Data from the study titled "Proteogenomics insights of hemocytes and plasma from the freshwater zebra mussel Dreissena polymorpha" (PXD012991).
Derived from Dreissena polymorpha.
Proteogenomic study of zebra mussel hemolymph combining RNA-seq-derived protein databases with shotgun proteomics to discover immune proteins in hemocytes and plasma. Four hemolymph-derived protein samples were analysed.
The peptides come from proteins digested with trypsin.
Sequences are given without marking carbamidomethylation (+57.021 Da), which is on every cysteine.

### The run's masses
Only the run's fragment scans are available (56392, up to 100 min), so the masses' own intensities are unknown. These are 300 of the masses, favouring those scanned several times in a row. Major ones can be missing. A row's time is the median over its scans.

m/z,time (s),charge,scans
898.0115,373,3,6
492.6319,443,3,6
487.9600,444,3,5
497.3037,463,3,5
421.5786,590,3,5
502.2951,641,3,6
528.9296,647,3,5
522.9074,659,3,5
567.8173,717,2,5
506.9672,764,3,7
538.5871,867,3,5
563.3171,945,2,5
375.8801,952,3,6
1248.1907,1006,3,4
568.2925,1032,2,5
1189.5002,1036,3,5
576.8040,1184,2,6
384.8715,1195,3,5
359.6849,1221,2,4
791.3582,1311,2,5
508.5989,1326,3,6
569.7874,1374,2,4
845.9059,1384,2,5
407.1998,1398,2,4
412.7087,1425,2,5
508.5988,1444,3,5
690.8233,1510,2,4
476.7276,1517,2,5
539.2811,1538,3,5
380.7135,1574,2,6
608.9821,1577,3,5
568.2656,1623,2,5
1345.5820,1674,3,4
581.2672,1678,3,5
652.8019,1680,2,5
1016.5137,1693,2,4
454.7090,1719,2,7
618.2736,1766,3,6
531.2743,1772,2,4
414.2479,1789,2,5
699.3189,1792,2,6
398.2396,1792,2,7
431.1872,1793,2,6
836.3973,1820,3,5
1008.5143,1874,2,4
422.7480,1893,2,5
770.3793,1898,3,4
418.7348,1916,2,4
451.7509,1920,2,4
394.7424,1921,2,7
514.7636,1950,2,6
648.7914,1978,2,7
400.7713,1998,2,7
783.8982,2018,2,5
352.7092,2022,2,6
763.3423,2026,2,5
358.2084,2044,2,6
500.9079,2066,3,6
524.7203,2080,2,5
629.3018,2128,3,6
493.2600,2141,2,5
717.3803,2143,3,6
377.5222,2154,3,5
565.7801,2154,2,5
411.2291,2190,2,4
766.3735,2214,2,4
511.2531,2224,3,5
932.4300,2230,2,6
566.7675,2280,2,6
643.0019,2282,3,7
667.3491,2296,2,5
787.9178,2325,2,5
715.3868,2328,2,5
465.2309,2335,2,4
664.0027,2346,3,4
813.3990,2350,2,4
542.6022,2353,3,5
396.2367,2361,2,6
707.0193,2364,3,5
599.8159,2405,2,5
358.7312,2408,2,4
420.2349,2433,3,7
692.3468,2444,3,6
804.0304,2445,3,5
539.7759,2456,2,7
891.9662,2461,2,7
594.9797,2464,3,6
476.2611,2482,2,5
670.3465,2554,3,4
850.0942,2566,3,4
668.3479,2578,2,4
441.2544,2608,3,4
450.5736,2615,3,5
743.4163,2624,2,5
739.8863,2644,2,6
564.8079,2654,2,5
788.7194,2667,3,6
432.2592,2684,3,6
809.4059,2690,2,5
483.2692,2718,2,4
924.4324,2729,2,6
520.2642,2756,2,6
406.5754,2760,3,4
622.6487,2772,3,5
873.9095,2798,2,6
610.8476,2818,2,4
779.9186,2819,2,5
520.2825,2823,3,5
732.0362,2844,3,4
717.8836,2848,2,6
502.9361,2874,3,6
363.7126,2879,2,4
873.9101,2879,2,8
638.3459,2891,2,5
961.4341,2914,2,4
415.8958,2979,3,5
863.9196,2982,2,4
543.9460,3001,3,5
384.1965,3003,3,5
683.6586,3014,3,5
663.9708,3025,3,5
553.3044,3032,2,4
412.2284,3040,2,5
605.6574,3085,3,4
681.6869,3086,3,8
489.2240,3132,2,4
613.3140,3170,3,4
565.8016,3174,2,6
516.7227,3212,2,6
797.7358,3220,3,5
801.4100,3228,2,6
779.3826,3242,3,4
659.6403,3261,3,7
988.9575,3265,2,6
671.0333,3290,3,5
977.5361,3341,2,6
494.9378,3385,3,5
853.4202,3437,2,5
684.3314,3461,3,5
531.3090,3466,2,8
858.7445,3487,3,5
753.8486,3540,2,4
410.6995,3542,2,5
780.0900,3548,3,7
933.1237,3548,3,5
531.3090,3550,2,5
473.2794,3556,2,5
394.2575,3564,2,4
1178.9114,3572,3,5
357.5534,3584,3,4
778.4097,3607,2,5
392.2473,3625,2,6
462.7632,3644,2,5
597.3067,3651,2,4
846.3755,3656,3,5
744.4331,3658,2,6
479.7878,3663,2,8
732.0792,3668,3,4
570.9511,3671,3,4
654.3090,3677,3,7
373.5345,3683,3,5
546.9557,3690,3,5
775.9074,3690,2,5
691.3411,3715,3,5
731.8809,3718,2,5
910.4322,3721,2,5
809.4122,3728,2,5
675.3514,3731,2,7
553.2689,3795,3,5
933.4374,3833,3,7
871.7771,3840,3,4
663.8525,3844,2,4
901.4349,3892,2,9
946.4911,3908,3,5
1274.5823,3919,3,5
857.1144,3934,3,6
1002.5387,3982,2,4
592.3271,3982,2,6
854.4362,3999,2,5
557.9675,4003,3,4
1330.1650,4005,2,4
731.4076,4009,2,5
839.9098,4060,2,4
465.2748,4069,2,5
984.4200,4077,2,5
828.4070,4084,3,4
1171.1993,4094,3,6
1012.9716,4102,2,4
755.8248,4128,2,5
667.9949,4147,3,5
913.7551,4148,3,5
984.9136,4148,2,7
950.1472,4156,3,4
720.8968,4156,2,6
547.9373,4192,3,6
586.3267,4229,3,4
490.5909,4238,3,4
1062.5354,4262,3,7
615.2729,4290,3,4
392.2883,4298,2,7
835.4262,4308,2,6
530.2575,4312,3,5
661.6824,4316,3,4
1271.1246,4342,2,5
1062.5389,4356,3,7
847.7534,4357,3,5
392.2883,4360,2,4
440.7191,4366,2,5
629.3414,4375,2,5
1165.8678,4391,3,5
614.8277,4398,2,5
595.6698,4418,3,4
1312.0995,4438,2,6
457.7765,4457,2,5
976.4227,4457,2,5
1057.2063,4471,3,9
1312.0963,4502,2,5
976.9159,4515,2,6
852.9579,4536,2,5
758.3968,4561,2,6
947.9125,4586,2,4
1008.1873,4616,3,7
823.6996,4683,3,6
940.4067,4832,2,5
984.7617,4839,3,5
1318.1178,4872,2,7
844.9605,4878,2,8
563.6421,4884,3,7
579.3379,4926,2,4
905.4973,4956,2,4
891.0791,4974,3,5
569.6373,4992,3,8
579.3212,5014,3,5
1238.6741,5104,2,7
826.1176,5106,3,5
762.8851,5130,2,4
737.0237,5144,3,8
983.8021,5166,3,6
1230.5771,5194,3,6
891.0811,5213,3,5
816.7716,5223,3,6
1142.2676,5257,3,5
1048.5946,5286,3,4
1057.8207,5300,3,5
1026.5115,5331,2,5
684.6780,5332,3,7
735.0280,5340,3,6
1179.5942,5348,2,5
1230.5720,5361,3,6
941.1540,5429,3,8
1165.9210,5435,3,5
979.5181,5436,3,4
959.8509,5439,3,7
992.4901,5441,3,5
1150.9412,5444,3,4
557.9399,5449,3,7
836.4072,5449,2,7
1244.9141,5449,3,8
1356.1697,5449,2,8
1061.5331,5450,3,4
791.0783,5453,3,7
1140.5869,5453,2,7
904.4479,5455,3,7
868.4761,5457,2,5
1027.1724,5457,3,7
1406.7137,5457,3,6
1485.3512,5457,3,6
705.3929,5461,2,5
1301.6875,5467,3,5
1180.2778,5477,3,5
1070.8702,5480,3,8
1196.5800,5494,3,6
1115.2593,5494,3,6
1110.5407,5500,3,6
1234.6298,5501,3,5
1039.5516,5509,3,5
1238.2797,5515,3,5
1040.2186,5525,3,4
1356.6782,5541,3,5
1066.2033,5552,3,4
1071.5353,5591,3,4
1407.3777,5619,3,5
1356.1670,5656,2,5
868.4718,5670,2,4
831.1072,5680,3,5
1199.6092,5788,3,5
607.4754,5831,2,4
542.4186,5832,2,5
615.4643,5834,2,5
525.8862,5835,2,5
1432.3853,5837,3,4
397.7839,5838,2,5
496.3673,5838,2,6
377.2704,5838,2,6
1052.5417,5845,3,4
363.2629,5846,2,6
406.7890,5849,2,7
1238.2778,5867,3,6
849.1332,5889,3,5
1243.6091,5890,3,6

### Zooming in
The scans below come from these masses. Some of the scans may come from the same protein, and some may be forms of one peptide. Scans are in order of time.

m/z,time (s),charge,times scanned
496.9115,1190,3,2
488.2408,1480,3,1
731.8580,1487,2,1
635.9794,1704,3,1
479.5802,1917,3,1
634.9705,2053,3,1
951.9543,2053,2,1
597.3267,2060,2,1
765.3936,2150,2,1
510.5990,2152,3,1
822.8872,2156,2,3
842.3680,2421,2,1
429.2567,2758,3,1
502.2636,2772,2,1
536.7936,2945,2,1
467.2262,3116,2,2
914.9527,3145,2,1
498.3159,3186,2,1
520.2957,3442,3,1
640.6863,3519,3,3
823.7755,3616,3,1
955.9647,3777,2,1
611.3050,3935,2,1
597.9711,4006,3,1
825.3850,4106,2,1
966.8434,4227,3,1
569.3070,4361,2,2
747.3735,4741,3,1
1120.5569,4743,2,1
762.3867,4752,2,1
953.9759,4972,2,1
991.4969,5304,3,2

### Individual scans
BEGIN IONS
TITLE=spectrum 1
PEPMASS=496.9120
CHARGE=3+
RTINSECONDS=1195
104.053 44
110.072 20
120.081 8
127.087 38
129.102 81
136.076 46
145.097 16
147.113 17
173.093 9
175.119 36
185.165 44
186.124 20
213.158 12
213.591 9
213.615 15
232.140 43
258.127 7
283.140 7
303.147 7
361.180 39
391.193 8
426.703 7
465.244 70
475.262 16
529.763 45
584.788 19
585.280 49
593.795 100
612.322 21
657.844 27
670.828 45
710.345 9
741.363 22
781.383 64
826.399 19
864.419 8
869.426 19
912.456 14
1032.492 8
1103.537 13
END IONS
Rank 1: ATNVAYQEHNVSR
P(correct): 99%
Marked peaks: 136.08 imm Y, 175.12 y1, 741.36 y6, 612.32 y5, 110.07 imm H, 869.43 y7, 145.10 a2, 475.26 y4, 1103.54 y9, 173.09 b2, 1032.49 y8, 426.70 y7-NH3^2

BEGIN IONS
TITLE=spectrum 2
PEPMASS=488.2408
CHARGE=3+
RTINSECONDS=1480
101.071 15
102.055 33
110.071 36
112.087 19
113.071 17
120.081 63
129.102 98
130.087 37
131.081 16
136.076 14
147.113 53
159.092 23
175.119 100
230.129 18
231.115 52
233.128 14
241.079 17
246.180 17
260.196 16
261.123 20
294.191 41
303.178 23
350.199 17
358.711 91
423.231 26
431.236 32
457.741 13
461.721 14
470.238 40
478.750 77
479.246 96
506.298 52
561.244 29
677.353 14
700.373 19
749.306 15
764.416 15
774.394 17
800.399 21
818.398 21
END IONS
Rank 1: QFGTSNQGHPYVK
P(correct): 90%
Marked peaks: 129.10 y1-H2O, 120.08 imm F, 147.11 y1, 506.30 y4, 130.09 y1-NH3, 110.07 imm H, 700.37 y6, 246.18 y2, 101.07 a1, 136.08 imm Y

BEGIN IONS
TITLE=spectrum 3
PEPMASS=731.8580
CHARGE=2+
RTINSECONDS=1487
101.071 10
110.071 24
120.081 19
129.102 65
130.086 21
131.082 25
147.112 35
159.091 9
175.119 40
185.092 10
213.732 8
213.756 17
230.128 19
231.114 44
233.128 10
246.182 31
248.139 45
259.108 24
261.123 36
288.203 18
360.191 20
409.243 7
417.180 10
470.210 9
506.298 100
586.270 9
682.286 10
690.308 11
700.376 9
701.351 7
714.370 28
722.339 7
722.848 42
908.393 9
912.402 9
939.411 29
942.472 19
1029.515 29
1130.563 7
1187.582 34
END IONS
The same neutral mass as scan 2, in a different charge state and at about the same time. The peaks in common include that scan's y1, y2, y4 and y6.
Rank 1: QFGTSNQGHPYVK
P(correct): 99%
Marked peaks: 506.30 y4, 129.10 y1-H2O, 248.14 a2, 722.85 precursor-H2O^2, 261.12 internal-PY, 147.11 y1, 1187.58 y11, 246.18 y2, 939.41 b9-H2O, 1029.52 y9, 259.11 b2-NH3, 110.07 imm H, 130.09 y1-NH3, 360.19 internal-PYV, 942.47 y8, 120.08 imm F, 233.13 internal-PY-CO, 101.07 a1, 417.18 b4-NH3, 470.21 b9-H2O^2, 700.38 y6, 409.24 y3, 1130.56 y10

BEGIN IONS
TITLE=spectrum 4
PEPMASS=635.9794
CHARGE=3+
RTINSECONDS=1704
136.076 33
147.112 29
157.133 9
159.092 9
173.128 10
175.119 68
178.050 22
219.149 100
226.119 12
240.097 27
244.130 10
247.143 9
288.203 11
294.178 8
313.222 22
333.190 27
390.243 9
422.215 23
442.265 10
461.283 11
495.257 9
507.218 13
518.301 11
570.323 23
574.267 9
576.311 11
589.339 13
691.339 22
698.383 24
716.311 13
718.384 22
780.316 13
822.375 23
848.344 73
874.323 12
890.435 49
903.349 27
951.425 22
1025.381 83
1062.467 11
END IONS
Rank 1: none found

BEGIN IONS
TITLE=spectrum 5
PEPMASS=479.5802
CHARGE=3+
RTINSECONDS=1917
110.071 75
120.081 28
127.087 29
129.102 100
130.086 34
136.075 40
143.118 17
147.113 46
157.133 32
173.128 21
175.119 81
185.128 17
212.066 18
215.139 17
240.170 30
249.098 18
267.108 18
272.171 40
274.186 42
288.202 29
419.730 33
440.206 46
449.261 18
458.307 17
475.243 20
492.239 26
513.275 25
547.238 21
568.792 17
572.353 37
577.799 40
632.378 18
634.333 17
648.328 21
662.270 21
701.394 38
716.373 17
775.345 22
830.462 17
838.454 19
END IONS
Rank 1: NNQLEHENGILR
P(correct): 99%
Marked peaks: 175.12 y1, 110.07 imm H, 701.39 y6, 572.35 y5, 419.73 y7^2, 288.20 y2, 475.24 y8-H2O^2, 838.45 y7, 212.07 b2-NH3, 458.31 y4

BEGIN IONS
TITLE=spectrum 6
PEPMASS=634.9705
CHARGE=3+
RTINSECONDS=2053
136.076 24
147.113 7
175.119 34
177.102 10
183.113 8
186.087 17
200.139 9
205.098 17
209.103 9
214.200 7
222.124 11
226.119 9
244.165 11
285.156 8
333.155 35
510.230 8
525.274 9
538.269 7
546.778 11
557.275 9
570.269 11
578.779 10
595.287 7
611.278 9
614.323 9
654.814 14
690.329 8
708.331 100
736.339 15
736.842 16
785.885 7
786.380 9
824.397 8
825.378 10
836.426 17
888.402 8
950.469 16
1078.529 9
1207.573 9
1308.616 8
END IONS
Rank 1: FGQVYTEQNKPTGYDR
P(correct): 99%
Marked peaks: 708.33 y6, 333.16 b3, 175.12 y1, 136.08 imm Y, 836.43 y7, 205.10 b2, 186.09 internal-GQ, 950.47 y8, 736.84 y12^2 iso1, 736.34 y12^2, 654.81 y11^2, 825.38 b7, 177.10 a2, 1207.57 y10, 611.28 y5, 786.38 y13^2 iso1, 1078.53 y9, 510.23 y4, 1308.62 y11, 285.16 internal-GQV, 785.89 y13^2, 595.29 b5

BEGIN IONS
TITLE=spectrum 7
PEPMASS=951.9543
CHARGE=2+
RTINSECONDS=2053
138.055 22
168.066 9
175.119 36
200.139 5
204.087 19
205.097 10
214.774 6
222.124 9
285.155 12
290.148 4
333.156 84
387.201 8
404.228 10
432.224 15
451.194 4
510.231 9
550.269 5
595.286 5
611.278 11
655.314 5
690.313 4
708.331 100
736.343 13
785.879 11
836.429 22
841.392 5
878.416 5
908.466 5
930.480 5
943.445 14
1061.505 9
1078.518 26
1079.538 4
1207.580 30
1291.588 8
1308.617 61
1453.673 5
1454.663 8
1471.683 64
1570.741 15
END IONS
The same neutral mass as scan 6, in a different charge state and at about the same time. The peaks in common include scan 6's y5, y6, y7, y9, y10, y11, y12^2 and y13^2.
Rank 1: FGQVYTEQNKPTGYDR
P(correct): 99%
Marked peaks: 708.33 y6, 333.16 b3, 1471.68 y12, 1308.62 y11, 175.12 y1, 1207.58 y10, 1078.52 y9, 836.43 y7, 432.22 b4, 1570.74 y13, 943.45 precursor-NH3^2, 736.34 y12^2, 285.16 internal-GQV, 611.28 y5, 785.88 y13^2, 404.23 a4, 205.10 b2, 1061.51 y9-NH3, 510.23 y4, 1291.59 y11-NH3, 1454.66 y12-NH3, 1453.67 y12-H2O, 878.42 y15^2, 841.39 y14-NH3^2, 595.29 b5, 290.15 y2, 690.31 y6-H2O

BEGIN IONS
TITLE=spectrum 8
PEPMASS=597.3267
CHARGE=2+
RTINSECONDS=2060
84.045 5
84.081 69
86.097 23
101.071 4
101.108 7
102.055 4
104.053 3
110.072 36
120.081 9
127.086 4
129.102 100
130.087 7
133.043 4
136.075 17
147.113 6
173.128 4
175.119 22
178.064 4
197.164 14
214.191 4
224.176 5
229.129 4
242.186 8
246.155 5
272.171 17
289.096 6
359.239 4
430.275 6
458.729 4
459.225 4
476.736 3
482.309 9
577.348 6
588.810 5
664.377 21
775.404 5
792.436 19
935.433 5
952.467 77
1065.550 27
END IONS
Rank 1: KICQSFAIAR
P(correct): 99%
Marked peaks: 952.47 y8, 84.08 imm K-NH3, 1065.55 y9, 86.10 imm L/I, 175.12 y1, 664.38 y6, 792.44 y7, 120.08 imm F, 242.19 b2, 101.11 a1, 577.35 y5, 289.10 internal-CQ, 430.28 y4, 84.05 imm Q-NH3, 246.16 y2, 588.81 precursor-NH3^2, 935.43 y8-NH3, 224.18 b2-H2O, 775.40 y7-NH3, 214.19 a2, 359.24 y3, 101.07 imm Q, 229.13 y2-NH3, 133.04 imm C(cam), 476.74 y8^2

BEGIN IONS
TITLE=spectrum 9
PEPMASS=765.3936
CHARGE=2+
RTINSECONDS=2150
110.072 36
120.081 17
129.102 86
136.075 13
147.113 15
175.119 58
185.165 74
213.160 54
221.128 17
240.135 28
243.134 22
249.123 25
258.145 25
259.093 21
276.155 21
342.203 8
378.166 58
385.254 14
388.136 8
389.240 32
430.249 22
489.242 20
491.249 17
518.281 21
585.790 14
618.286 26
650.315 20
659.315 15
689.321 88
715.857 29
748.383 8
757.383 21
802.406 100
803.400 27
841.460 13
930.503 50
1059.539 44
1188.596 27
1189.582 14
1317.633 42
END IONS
Rank 1: VLEEEKLAENAER
P(correct): 99%
Marked peaks: 802.41 y7, 689.32 y6, 185.17 a2, 175.12 y1, 213.16 b2, 930.50 y8, 1059.54 y9, 1317.63 y11, 715.86 y12^2, 240.14 internal-EK-H2O, 1188.60 y10, 618.29 y5, 258.15 internal-EK, 243.13 internal-LE, 259.09 internal-EE, 489.24 y4, 650.32 y11-H2O^2, 659.32 y11^2, 585.79 y10-H2O^2, 841.46 b7, 388.14 internal-EEE, 342.20 b3

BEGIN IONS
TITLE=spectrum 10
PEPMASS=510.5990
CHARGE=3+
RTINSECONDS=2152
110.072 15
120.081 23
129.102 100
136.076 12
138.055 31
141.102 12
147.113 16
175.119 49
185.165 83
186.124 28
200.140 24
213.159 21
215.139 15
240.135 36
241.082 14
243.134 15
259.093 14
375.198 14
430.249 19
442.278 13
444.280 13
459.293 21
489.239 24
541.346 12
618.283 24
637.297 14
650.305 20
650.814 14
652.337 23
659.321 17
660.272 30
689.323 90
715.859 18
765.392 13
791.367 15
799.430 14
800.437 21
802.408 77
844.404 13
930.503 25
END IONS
The same neutral mass as scan 9, in a different charge state and at about the same time. The peaks in common include scan 9's y1, y4, y5, y6, y7, y8, y11^2 and y12^2.
Rank 1: VLEEEKLAENAER
P(correct): 99%
Marked peaks: 689.32 y6, 185.17 a2, 802.41 y7, 175.12 y1, 930.50 y8, 618.28 y5, 489.24 y4, 213.16 b2, 650.31 y11-H2O^2, 715.86 y12^2, 659.32 y11^2, 215.14 internal-LE-CO, 243.13 internal-LE, 259.09 internal-EE, 241.08 internal-EE-H2O, 375.20 y3, 650.81 y11-NH3^2, 765.39 precursor^2

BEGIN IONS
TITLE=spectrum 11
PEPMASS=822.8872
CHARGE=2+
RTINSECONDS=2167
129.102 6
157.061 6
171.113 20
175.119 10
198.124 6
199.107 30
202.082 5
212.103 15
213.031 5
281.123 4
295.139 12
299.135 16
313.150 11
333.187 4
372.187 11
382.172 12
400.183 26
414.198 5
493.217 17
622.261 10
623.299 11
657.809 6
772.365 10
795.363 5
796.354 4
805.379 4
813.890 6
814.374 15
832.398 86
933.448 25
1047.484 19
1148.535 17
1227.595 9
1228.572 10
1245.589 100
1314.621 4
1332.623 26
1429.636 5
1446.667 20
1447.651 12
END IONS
Rank 1: TPNSPTNTPLECASR
P(correct): 99%
Marked peaks: 1245.59 y11, 832.40 y7, 199.11 b2, 1332.62 y12, 400.18 b4, 933.45 y8, 171.11 a2, 1446.67 y13, 1047.48 y9, 493.22 y4, 1148.54 y10, 299.14 internal-PNS, 212.10 internal-PN, 814.37 precursor-NH3^2, 382.17 b4-H2O, 295.14 b3-H2O, 313.15 b3, 372.19 a4, 623.30 y11^2, 622.26 y5, 772.37 y14^2, 1228.57 y11-NH3, 175.12 y1, 657.81 y12-H2O^2, 202.08 internal-NS, 1429.64 y13-NH3, 414.20 internal-PTNT, 795.36 b8-H2O, 796.35 b8-NH3, 333.19 y3, 1314.62 y12-H2O, 281.12 internal-PNS-H2O

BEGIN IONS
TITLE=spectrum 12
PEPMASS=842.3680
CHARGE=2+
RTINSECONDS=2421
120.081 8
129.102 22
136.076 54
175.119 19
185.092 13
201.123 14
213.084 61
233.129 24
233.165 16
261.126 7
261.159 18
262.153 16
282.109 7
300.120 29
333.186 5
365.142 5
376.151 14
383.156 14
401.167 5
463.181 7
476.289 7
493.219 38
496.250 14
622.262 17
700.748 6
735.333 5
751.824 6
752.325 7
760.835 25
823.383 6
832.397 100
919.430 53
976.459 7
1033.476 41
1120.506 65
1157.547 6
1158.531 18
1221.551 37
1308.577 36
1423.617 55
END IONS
Rank 1: YPDSTSNSPLECASR
P(correct): 99%
Marked peaks: 832.40 y7, 1120.51 y10, 1423.62 y13, 136.08 imm Y, 919.43 y8, 1033.48 y9, 493.22 y4, 1221.55 y11, 1308.58 y12, 300.12 internal-PDS, 760.84 y14^2, 233.13 a2, 175.12 y1, 622.26 y5, 262.15 y2, 376.15 b3, 185.09 internal-SP, 282.11 internal-PDS-H2O, 752.33 y14-NH3^2, 463.18 b4, 261.13 b2, 751.82 y14-H2O^2, 401.17 internal-PDST, 333.19 y3

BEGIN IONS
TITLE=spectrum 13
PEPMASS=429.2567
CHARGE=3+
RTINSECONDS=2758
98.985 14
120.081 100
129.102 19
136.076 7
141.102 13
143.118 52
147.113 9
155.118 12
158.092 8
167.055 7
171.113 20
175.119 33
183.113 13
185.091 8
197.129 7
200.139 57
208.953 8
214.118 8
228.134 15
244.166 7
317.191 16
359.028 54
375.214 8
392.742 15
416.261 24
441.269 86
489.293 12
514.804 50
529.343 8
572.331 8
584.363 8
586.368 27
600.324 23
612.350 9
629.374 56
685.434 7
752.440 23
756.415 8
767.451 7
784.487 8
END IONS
Rank 1: FRAPQVGLVAAR isolated at M+1
P(correct): 99%
Marked peaks: 120.08 imm F, 175.12 y1, 586.37 y6, 416.26 y4, 600.32 b5, 317.19 y3, 529.34 y5, 375.21 b3, 756.42 b7, 158.09 y1-NH3, 572.33 a5, 685.43 y7

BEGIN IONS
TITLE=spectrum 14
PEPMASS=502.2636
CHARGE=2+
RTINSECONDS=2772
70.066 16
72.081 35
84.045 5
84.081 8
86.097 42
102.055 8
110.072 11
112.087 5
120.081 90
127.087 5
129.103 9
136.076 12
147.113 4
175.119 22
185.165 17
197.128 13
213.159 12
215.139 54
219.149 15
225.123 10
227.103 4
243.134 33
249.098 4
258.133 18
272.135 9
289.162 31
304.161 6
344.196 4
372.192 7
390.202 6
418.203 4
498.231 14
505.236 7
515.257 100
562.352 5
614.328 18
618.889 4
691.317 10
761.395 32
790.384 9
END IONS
Rank 1: ELFVPENR
P(correct): 99%
Marked peaks: 515.26 y4, 120.08 imm F, 215.14 a2, 86.10 imm L/I, 72.08 imm V, 243.13 b2, 761.40 y6, 289.16 y2, 175.12 y1, 614.33 y5, 258.13 y4^2, 70.07 imm P, 498.23 y4-NH3, 197.13 internal-VP, 225.12 b2-H2O, 272.14 y2-NH3, 102.06 a1, 372.19 b3-H2O, 390.20 b3, 84.05 imm E-H2O, 112.09 imm R-NH3, 227.10 internal-PE, 344.20 internal-FVP, 418.20 y3

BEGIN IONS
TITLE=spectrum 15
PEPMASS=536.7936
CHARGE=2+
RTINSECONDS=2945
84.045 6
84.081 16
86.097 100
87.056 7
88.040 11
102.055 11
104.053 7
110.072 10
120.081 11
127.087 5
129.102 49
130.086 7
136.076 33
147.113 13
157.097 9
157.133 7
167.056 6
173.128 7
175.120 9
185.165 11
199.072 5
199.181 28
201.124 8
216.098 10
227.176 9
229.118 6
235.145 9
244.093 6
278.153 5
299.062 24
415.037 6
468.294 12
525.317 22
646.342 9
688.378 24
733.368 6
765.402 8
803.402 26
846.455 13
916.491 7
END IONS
Rank 1: GVIDYGPPVR
P(correct): 99%
Marked peaks: 86.10 imm L/I, 129.10 a2, 136.08 imm Y, 803.40 y7, 688.38 y6, 525.32 y5, 468.29 y4, 88.04 imm D, 157.10 b2, 175.12 y1, 201.12 internal-ID-CO, 916.49 y8, 229.12 internal-ID

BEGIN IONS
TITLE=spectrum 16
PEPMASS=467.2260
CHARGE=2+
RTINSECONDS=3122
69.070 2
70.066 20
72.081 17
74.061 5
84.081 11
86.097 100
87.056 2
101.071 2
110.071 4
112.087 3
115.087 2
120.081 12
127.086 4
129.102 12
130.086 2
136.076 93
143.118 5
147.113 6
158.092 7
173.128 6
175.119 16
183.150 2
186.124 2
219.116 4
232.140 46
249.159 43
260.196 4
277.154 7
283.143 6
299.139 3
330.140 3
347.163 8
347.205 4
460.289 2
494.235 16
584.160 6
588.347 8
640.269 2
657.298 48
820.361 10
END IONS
Rank 1: LYYFDGR
P(correct): 99%
Marked peaks: 86.10 imm L/I, 136.08 imm Y, 657.30 y5, 232.14 y2, 249.16 a2, 494.24 y4, 175.12 y1, 120.08 imm F, 820.36 y6, 347.16 y3, 277.15 b2, 158.09 y1-NH3, 112.09 imm R-NH3, 330.14 y3-NH3, 640.27 y5-NH3

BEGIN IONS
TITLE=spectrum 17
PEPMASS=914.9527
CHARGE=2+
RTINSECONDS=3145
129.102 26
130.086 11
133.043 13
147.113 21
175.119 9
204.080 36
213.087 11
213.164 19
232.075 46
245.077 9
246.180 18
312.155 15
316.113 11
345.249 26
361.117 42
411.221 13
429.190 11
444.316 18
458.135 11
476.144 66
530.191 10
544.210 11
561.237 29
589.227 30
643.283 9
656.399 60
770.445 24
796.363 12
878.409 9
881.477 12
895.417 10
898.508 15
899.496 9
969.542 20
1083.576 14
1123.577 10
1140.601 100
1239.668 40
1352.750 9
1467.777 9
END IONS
Rank 1: no confident match

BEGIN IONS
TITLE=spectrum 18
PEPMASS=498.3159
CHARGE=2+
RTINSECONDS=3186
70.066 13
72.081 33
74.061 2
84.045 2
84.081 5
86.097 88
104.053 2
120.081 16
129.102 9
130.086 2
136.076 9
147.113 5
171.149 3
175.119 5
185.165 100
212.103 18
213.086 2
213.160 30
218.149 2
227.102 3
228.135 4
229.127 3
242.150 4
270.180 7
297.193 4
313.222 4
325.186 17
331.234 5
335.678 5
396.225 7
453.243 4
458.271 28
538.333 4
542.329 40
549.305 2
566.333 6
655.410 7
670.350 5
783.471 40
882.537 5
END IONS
Rank 1: LVGALPNIAK
P(correct): 99%
Marked peaks: 185.17 a2, 86.10 imm L/I, 542.33 y5, 783.47 y8, 72.08 imm V, 213.16 b2, 212.10 internal-PN, 325.19 internal-LPN, 70.07 imm P, 129.10 y1-H2O, 396.23 internal-ALPN, 655.41 y6, 270.18 b3, 882.54 y9, 84.08 imm K-NH3, 331.23 y3, 147.11 y1, 242.15 internal-GAL, 228.14 internal-NI, 313.22 y3-H2O, 218.15 y2, 130.09 y1-NH3

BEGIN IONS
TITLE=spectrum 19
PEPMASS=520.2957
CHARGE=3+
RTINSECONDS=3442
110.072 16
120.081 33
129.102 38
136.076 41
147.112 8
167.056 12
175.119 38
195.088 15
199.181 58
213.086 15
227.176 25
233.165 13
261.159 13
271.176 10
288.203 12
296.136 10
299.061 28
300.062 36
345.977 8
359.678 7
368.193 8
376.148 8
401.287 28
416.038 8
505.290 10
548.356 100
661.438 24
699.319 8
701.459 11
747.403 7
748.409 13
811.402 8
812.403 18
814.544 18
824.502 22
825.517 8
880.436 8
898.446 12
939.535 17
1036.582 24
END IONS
Rank 1: KVGHTPDYIFLLR
P(correct): 99%
Marked peaks: 548.36 y4, 199.18 internal-LL-CO, 136.08 imm Y, 175.12 y1, 120.08 imm F, 401.29 y3, 227.18 internal-LL, 661.44 y5, 1036.58 y8, 824.50 y6, 939.54 y7, 110.07 imm H, 195.09 internal-GH, 213.09 internal-PD, 261.16 internal-IF, 233.17 internal-IF-CO, 288.20 y2, 898.45 b8, 296.14 internal-GHT, 271.18 y2-NH3, 505.29 b5-H2O, 376.15 internal-PDY, 880.44 b8-H2O, 368.19 b7^2, 359.68 b7-NH3^2

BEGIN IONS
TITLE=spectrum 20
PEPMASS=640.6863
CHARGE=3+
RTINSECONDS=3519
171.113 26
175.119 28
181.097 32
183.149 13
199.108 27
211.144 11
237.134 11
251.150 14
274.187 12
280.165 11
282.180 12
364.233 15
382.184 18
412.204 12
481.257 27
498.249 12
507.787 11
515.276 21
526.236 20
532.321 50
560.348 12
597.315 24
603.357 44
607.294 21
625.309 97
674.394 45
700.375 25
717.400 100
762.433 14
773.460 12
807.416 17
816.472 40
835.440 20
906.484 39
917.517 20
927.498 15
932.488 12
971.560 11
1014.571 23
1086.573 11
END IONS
Rank 1: LHIIEVGQPPAGNTPFTK isolated at M+1
P(correct): 65%
Next best: other, 35%
Marked peaks: 515.28 y10^2, 835.44 y8, 364.23 b3, 251.15 b2, 932.49 y9

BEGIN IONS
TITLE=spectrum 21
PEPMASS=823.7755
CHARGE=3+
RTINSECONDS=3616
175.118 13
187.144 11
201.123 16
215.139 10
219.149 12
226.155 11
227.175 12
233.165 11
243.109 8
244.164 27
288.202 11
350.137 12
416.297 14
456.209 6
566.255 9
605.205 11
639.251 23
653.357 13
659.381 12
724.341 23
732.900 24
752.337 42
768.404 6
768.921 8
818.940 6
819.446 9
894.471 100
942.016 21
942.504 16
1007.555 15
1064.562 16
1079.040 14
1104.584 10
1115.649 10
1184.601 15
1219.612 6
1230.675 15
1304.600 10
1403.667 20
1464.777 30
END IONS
Rank 1: ISGDTIFVTAPHDATSGIIGVNRK
P(correct): 90%
Marked peaks: 1464.78 y14, 732.90 y14^2, 942.02 y18^2, 201.12 b2, 1230.68 y12, 1115.65 y11, 819.45 y16^2 iso1, 456.21 b5-H2O, 818.94 y16^2, 768.40 y15^2

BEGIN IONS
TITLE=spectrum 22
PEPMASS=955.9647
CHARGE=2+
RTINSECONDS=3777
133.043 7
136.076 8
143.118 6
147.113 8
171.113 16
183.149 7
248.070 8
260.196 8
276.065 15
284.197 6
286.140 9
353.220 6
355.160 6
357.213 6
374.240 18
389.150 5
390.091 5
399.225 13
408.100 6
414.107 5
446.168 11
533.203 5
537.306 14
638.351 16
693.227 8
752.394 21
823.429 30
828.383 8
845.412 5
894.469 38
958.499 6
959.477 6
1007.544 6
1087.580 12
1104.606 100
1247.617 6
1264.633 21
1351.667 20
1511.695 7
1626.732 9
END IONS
Rank 1: unidentified
Several fragments fit a peptide of similar m/z: IGIDCSCPIAANTYNLK (2+), giving 147.11 y1, 171.11 b2, 260.20 y2, 284.20 b3, 374.24 y3, 399.23 b4, 537.31 y4, 638.35 y5, 752.39 y6, 823.43 y7, 894.47 y8, 1104.61 y10, 1264.63 y11, 1351.67 y12, 1511.70 y13, 1626.73 y14

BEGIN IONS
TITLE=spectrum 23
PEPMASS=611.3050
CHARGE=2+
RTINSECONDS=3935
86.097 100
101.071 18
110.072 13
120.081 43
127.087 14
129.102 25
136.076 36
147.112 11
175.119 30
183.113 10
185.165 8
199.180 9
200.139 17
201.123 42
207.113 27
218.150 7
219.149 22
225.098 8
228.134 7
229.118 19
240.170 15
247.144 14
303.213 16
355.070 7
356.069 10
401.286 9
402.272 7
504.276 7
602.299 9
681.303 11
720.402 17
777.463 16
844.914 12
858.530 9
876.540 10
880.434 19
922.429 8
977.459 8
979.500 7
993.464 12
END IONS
Rank 1: QNVCGFDLLR
P(correct): 99%
Marked peaks: 86.10 imm L/I, 120.08 imm F, 175.12 y1, 880.43 y7, 101.07 a1, 720.40 y6, 602.30 precursor-H2O^2, 401.29 y3, 225.10 b2-H2O, 979.50 y8

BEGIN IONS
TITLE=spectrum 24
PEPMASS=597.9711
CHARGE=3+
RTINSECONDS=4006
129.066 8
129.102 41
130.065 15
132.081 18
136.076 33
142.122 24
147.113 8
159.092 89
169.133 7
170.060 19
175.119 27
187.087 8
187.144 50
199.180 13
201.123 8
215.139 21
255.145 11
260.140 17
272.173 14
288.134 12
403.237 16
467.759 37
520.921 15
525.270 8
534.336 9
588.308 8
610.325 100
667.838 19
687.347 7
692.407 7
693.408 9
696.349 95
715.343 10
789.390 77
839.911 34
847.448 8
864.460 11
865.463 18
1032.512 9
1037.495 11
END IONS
Rank 1: ITWGDGLDEYRLTPR
P(correct): 99%
Marked peaks: 610.33 y10^2, 696.35 y12^2, 159.09 imm W, 789.39 y13^2, 187.14 a2, 467.76 y7^2, 839.91 y14^2, 136.08 imm Y, 175.12 y1, 215.14 b2, 667.84 y11^2, 260.14 internal-TW-CO, 403.24 y6^2, 272.17 y2, 288.13 internal-TW, 255.15 y2-NH3, 1032.51 y8-NH3, 525.27 y8^2, 687.35 y12-H2O^2

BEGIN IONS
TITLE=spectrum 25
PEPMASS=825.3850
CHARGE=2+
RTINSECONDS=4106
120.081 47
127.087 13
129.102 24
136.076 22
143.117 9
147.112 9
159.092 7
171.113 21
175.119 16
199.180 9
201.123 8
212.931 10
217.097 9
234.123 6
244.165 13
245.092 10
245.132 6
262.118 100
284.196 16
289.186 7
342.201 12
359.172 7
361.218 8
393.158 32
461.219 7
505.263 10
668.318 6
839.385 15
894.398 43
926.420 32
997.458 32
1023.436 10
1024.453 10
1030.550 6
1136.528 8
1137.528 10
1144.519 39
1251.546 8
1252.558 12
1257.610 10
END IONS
Rank 1: FNMLFASGNYSEAAK
P(correct): 99%
Marked peaks: 262.12 b2, 120.08 imm F, 1144.52 y11, 393.16 b3, 997.46 y10, 926.42 y9, 129.10 y1-H2O, 136.08 imm Y, 839.39 y8, 505.26 y5, 245.09 b2-NH3, 1257.61 y12, 147.11 y1, 201.12 y2-NH3, 359.17 internal-NML, 289.19 y3, 245.13 internal-ML, 668.32 y6, 234.12 a2

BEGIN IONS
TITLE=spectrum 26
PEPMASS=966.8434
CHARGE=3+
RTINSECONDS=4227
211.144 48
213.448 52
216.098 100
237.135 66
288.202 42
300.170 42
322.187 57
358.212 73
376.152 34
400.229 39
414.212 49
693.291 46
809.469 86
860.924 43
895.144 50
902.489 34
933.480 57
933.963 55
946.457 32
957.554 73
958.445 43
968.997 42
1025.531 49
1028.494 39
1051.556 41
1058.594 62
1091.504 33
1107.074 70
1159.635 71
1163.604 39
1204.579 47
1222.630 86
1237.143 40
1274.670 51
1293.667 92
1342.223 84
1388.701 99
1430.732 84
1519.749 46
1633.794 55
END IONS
Rank 1: SQPLFLYLAHQAVHAGNGNAPLQAPQR
P(correct): 99%
Marked peaks: 216.10 b2, 1293.67 y13, 809.47 y7, 1222.63 y12, 1342.22 y25^2, 1430.73 y14, 358.21 internal-PLF, 1107.07 y21^2, 237.14 internal-VH, 322.19 internal-LAH, 933.48 y18^2, 895.14 y25^3, 1025.53 y20^2, 211.14 internal-PL, 300.17 y5^2, 969.00 y19^2, 1051.56 y10, 1237.14 y23^2, 400.23 y3, 1163.60 y22^2

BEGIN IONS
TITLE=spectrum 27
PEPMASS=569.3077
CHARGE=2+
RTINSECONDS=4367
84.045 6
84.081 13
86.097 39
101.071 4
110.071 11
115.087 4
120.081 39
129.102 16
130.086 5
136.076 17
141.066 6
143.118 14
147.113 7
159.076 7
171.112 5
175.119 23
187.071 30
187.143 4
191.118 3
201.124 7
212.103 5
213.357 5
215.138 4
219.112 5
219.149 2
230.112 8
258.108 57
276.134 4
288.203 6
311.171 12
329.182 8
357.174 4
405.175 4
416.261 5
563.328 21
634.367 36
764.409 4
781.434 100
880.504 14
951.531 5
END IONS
Rank 1: ADAVFAFQLR
P(correct): 99%
Marked peaks: 781.43 y6, 258.11 b3, 86.10 imm L/I, 120.08 imm F, 634.37 y5, 187.07 b2, 175.12 y1, 563.33 y4, 880.50 y7, 143.12 internal-AV-CO, 230.11 a3, 329.18 a4, 159.08 a2, 84.05 imm Q-NH3, 288.20 y2, 171.11 internal-AV, 219.11 internal-FA, 951.53 y8, 416.26 y3, 101.07 imm Q, 357.17 b4, 764.41 y6-NH3, 276.13 internal-FQ, 191.12 internal-FA-CO

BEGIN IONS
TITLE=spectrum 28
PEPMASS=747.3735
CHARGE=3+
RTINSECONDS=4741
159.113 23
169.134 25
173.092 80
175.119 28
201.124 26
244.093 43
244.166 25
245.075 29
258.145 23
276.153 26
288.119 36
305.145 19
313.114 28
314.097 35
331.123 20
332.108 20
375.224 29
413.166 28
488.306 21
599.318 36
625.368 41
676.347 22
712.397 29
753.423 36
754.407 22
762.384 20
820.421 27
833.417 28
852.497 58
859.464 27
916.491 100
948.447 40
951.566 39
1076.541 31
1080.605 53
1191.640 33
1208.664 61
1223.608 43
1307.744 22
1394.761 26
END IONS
Rank 1: TADQSVDESVQEVVQHLVEK
P(correct): 99%
Marked peaks: 173.09 b2, 1208.66 y10, 852.50 y7, 1080.61 y9, 244.09 internal-DQ, 625.37 y5, 951.57 y8, 753.42 y6, 288.12 b3, 314.10 internal-DES-H2O, 1191.64 y10-NH3, 375.22 y3, 245.08 internal-DE, 313.11 internal-DQS-H2O, 1394.76 y12, 276.15 y2, 258.15 y2-H2O, 1307.74 y11, 488.31 y4, 331.12 internal-DQS, 332.11 internal-DES

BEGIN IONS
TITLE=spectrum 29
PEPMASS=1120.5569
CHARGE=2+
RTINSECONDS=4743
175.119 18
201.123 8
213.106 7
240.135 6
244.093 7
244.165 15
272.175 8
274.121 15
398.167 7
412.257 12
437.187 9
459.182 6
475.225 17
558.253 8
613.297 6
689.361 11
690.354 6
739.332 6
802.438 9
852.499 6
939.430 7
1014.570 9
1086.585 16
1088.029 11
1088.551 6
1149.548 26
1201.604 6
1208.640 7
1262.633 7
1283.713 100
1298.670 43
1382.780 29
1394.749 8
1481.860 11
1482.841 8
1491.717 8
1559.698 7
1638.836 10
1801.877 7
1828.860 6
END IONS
Same neutral mass as scan 28, in a different charge state and at about the same time. The peaks in common include scan 28's y7, y10 and y12.
Rank 1: TADQSVDESVQEVVQHLVEK
P(correct): 60%
Next best: other, 40%
Marked peaks: 689.36 y12-NH3^2, 1638.84 y14, 1394.75 y12, 398.17 b4-H2O, 1208.64 y10, 852.50 y7

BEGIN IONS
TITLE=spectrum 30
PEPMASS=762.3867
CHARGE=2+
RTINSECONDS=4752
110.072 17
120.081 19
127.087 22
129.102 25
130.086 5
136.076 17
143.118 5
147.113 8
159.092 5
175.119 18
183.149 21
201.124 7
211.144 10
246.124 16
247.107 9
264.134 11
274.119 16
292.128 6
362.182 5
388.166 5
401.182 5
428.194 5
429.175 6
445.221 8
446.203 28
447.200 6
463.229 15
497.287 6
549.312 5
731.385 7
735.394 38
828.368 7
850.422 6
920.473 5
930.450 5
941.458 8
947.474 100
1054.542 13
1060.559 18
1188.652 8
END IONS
Rank 1: DGSPILLNCLMYK
P(correct): 90%
Marked peaks: 129.10 y1-H2O, 136.08 imm Y, 1054.54 y8, 941.46 y7, 147.11 y1, 828.37 y6, 130.09 y1-NH3

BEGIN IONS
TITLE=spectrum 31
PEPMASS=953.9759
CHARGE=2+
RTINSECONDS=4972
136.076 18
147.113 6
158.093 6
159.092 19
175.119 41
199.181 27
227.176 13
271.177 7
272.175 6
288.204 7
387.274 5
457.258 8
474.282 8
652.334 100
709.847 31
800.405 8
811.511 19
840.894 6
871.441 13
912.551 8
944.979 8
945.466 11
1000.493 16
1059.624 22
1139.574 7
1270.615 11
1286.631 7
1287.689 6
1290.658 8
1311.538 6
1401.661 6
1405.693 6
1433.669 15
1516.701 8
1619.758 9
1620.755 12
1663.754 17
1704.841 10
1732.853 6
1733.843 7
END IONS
Rank 1: IIFDDFREAYYWLR
P(correct): 99%
Marked peaks: 652.33 y9^2, 175.12 y1, 709.85 y10^2, 199.18 a2, 159.09 imm W, 136.08 imm Y, 1663.75 y12-NH3, 1000.49 y7, 1433.67 b11, 227.18 b2, 871.44 y6, 1620.76 b12 iso1, 1270.62 b10, 945.47 precursor-NH3^2, 1704.84 a13, 1619.76 b12, 474.28 y3, 457.26 y3-NH3, 944.98 precursor-H2O^2, 1516.70 y11-NH3, 800.41 y5, 271.18 y2-NH3, 288.20 y2, 1286.63 y9-NH3, 1139.57 y8-NH3, 1733.84 b13 iso1, 158.09 y1-NH3, 840.89 y12^2, 1401.66 y10-NH3, 1732.85 b13

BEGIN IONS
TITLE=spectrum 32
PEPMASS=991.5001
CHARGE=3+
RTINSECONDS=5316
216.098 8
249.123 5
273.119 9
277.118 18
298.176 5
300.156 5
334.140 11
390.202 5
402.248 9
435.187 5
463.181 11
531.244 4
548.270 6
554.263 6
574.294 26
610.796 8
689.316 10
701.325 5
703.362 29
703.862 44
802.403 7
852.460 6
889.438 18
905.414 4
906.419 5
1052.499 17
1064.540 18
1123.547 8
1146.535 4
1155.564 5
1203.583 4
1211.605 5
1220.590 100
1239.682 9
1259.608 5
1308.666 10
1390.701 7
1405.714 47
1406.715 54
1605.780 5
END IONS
Rank 1: TTISFALEEYLVSQGIPAYSLDGDNIR
P(correct): 90%
Marked peaks: 1220.59 y11, 574.29 y5, 889.44 y8, 1052.50 y9, 689.32 y6, 402.25 y3, 273.12 internal-SQG, 1123.55 y10, 610.80 y11^2, 216.10 internal-SQ, 802.40 y7, 1390.70 y13, 298.18 b3-H2O, 1155.56 b10, 1605.78 y15, 1203.58 y11-NH3
Likely also present: GEFELPPFPDFGTWTIK (2+), giving 334.14 b3, 463.18 b4, 852.46 y7, 1064.54 y9, 1211.61 y10, 1308.67 y11, 1405.71 y12

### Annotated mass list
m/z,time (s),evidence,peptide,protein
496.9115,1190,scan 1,ATNVAYQEHNVSR,Uncharacterized protein (A0A9D4LU75)
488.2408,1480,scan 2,QFGTSNQGHPYVK,Uncharacterized protein (A0A9D4LU75)
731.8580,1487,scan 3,QFGTSNQGHPYVK,Uncharacterized protein (A0A9D4LU75)
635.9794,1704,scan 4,unassigned,-
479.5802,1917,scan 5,NNQLEHENGILR,Uncharacterized protein (A0A9D4G744)
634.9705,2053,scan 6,FGQVYTEQNKPTGYDR,Dolichyl-diphosphooligosaccharide--protein glycosyltransferase subunit STT3A (A0A9D4NMX3)
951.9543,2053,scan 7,FGQVYTEQNKPTGYDR,Dolichyl-diphosphooligosaccharide--protein glycosyltransferase subunit STT3A (A0A9D4NMX3)
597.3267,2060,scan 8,KICQSFAIAR,Glutathione S-transferase (A0A9D4MMT1)
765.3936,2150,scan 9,VLEEEKLAENAER,Ornithine aminotransferase (A0A9D3YVH1)
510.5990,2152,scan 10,VLEEEKLAENAER,Ornithine aminotransferase (A0A9D3YVH1)
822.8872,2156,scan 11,TPNSPTNTPLECASR,WSC domain-containing protein (A0A9D4FAE9)
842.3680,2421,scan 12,YPDSTSNSPLECASR,WSC domain-containing protein (A0A9D4FAE9)
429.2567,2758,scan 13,FRAPQVGLVAAR isolated at M+1,Uncharacterized protein (A0A9D3YB05)
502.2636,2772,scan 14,ELFVPENR,Uncharacterized protein (A0A9D4LU75)
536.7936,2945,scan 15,GVIDYGPPVR,Uncharacterized protein (A0A9D3YB05)
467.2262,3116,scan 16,LYYFDGR,Glutathione S-transferase (A0A9D4MMT1)
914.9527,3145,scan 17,unassigned,-
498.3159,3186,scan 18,LVGALPNIAK,Glutathione S-transferase (A0A9D4MMT1)
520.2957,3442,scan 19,KVGHTPDYIFLLR,Clathrin heavy chain linker core motif domain-containing protein (A0A9D4N2N6)
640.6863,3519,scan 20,LHIIEVGQPPAGNTPFTK isolated at M+1 (uncertain),"Clathrin heavy chain linker core motif domain-containing protein (A0A9D4N2N6), if the peptide is right"
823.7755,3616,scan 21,ISGDTIFVTAPHDATSGIIGVNRK,Clathrin heavy chain linker core motif domain-containing protein (A0A9D4N2N6)
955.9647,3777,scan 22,unassigned,-
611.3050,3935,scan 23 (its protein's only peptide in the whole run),QNVCGFDLLR,Inositol hexakisphosphate and diphosphoinositol-pentakisphosphate kinase (A0A9D4MVR8) (rests on one peptide)
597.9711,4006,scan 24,ITWGDGLDEYRLTPR,Uncharacterized protein (A0A9D4LU75)
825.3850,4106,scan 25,FNMLFASGNYSEAAK,Clathrin heavy chain linker core motif domain-containing protein (A0A9D4N2N6)
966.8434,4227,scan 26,SQPLFLYLAHQAVHAGNGNAPLQAPQR,Sulfatase N-terminal domain-containing protein (A0A9D4M5H1)
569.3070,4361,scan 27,ADAVFAFQLR,Uncharacterized protein (A0A9D4LU75)
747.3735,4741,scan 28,TADQSVDESVQEVVQHLVEK,Uncharacterized protein (A0A9D4LU75)
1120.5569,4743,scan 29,TADQSVDESVQEVVQHLVEK (uncertain),"Uncharacterized protein (A0A9D4LU75), if the peptide is right"
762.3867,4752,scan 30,DGSPILLNCLMYK,Dolichyl-diphosphooligosaccharide--protein glycosyltransferase subunit STT3A (A0A9D4NMX3)
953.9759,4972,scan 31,IIFDDFREAYYWLR,Dolichyl-diphosphooligosaccharide--protein glycosyltransferase subunit STT3A (A0A9D4NMX3)
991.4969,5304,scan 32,TTISFALEEYLVSQGIPAYSLDGDNIR,Uncharacterized protein (A0A9D4LU75)

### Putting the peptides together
- Scans 1, 2, 3, 14, 24, 27, 28 and 32: 7 peptides of Uncharacterized protein (DPMN_027140, A0A9D4LU75). These scans cover residues 8-20, 49-75, 187-206, 219-226, 338-350, 370-384 and 395-404 of its 607 residues. Scan 29 may belong here too.
- Scans 6, 7, 30 and 31: 3 peptides of Dolichyl-diphosphooligosaccharide--protein glycosyltransferase subunit STT3A (DPMN_022692, A0A9D4NMX3). These scans cover residues 507-520, 636-648 and 654-669 of its 818 residues.
- Scans 8, 16 and 18: 3 peptides of Glutathione S-transferase (DPMN_004072, A0A9D4MMT1). These scans cover residues 6-12, 60-69 and 191-200 of its 210 residues.
- Scans 11 and 12: 2 peptides of WSC domain-containing protein (DPMN_146492, A0A9D4FAE9). These scans cover residues 74-88 and 164-178 of its 232 residues.
- Scans 13 and 15: 2 peptides of Uncharacterized protein (DPMN_084432, A0A9D3YB05). These scans cover residues 142-153 and 211-220 of its 238 residues.
- Scans 19, 21 and 25: 3 peptides of Clathrin heavy chain linker core motif domain-containing protein (DPMN_010658, A0A9D4N2N6). These scans cover residues 307-330, 377-391 and 516-528 of its 727 residues. Scan 20 may belong here too.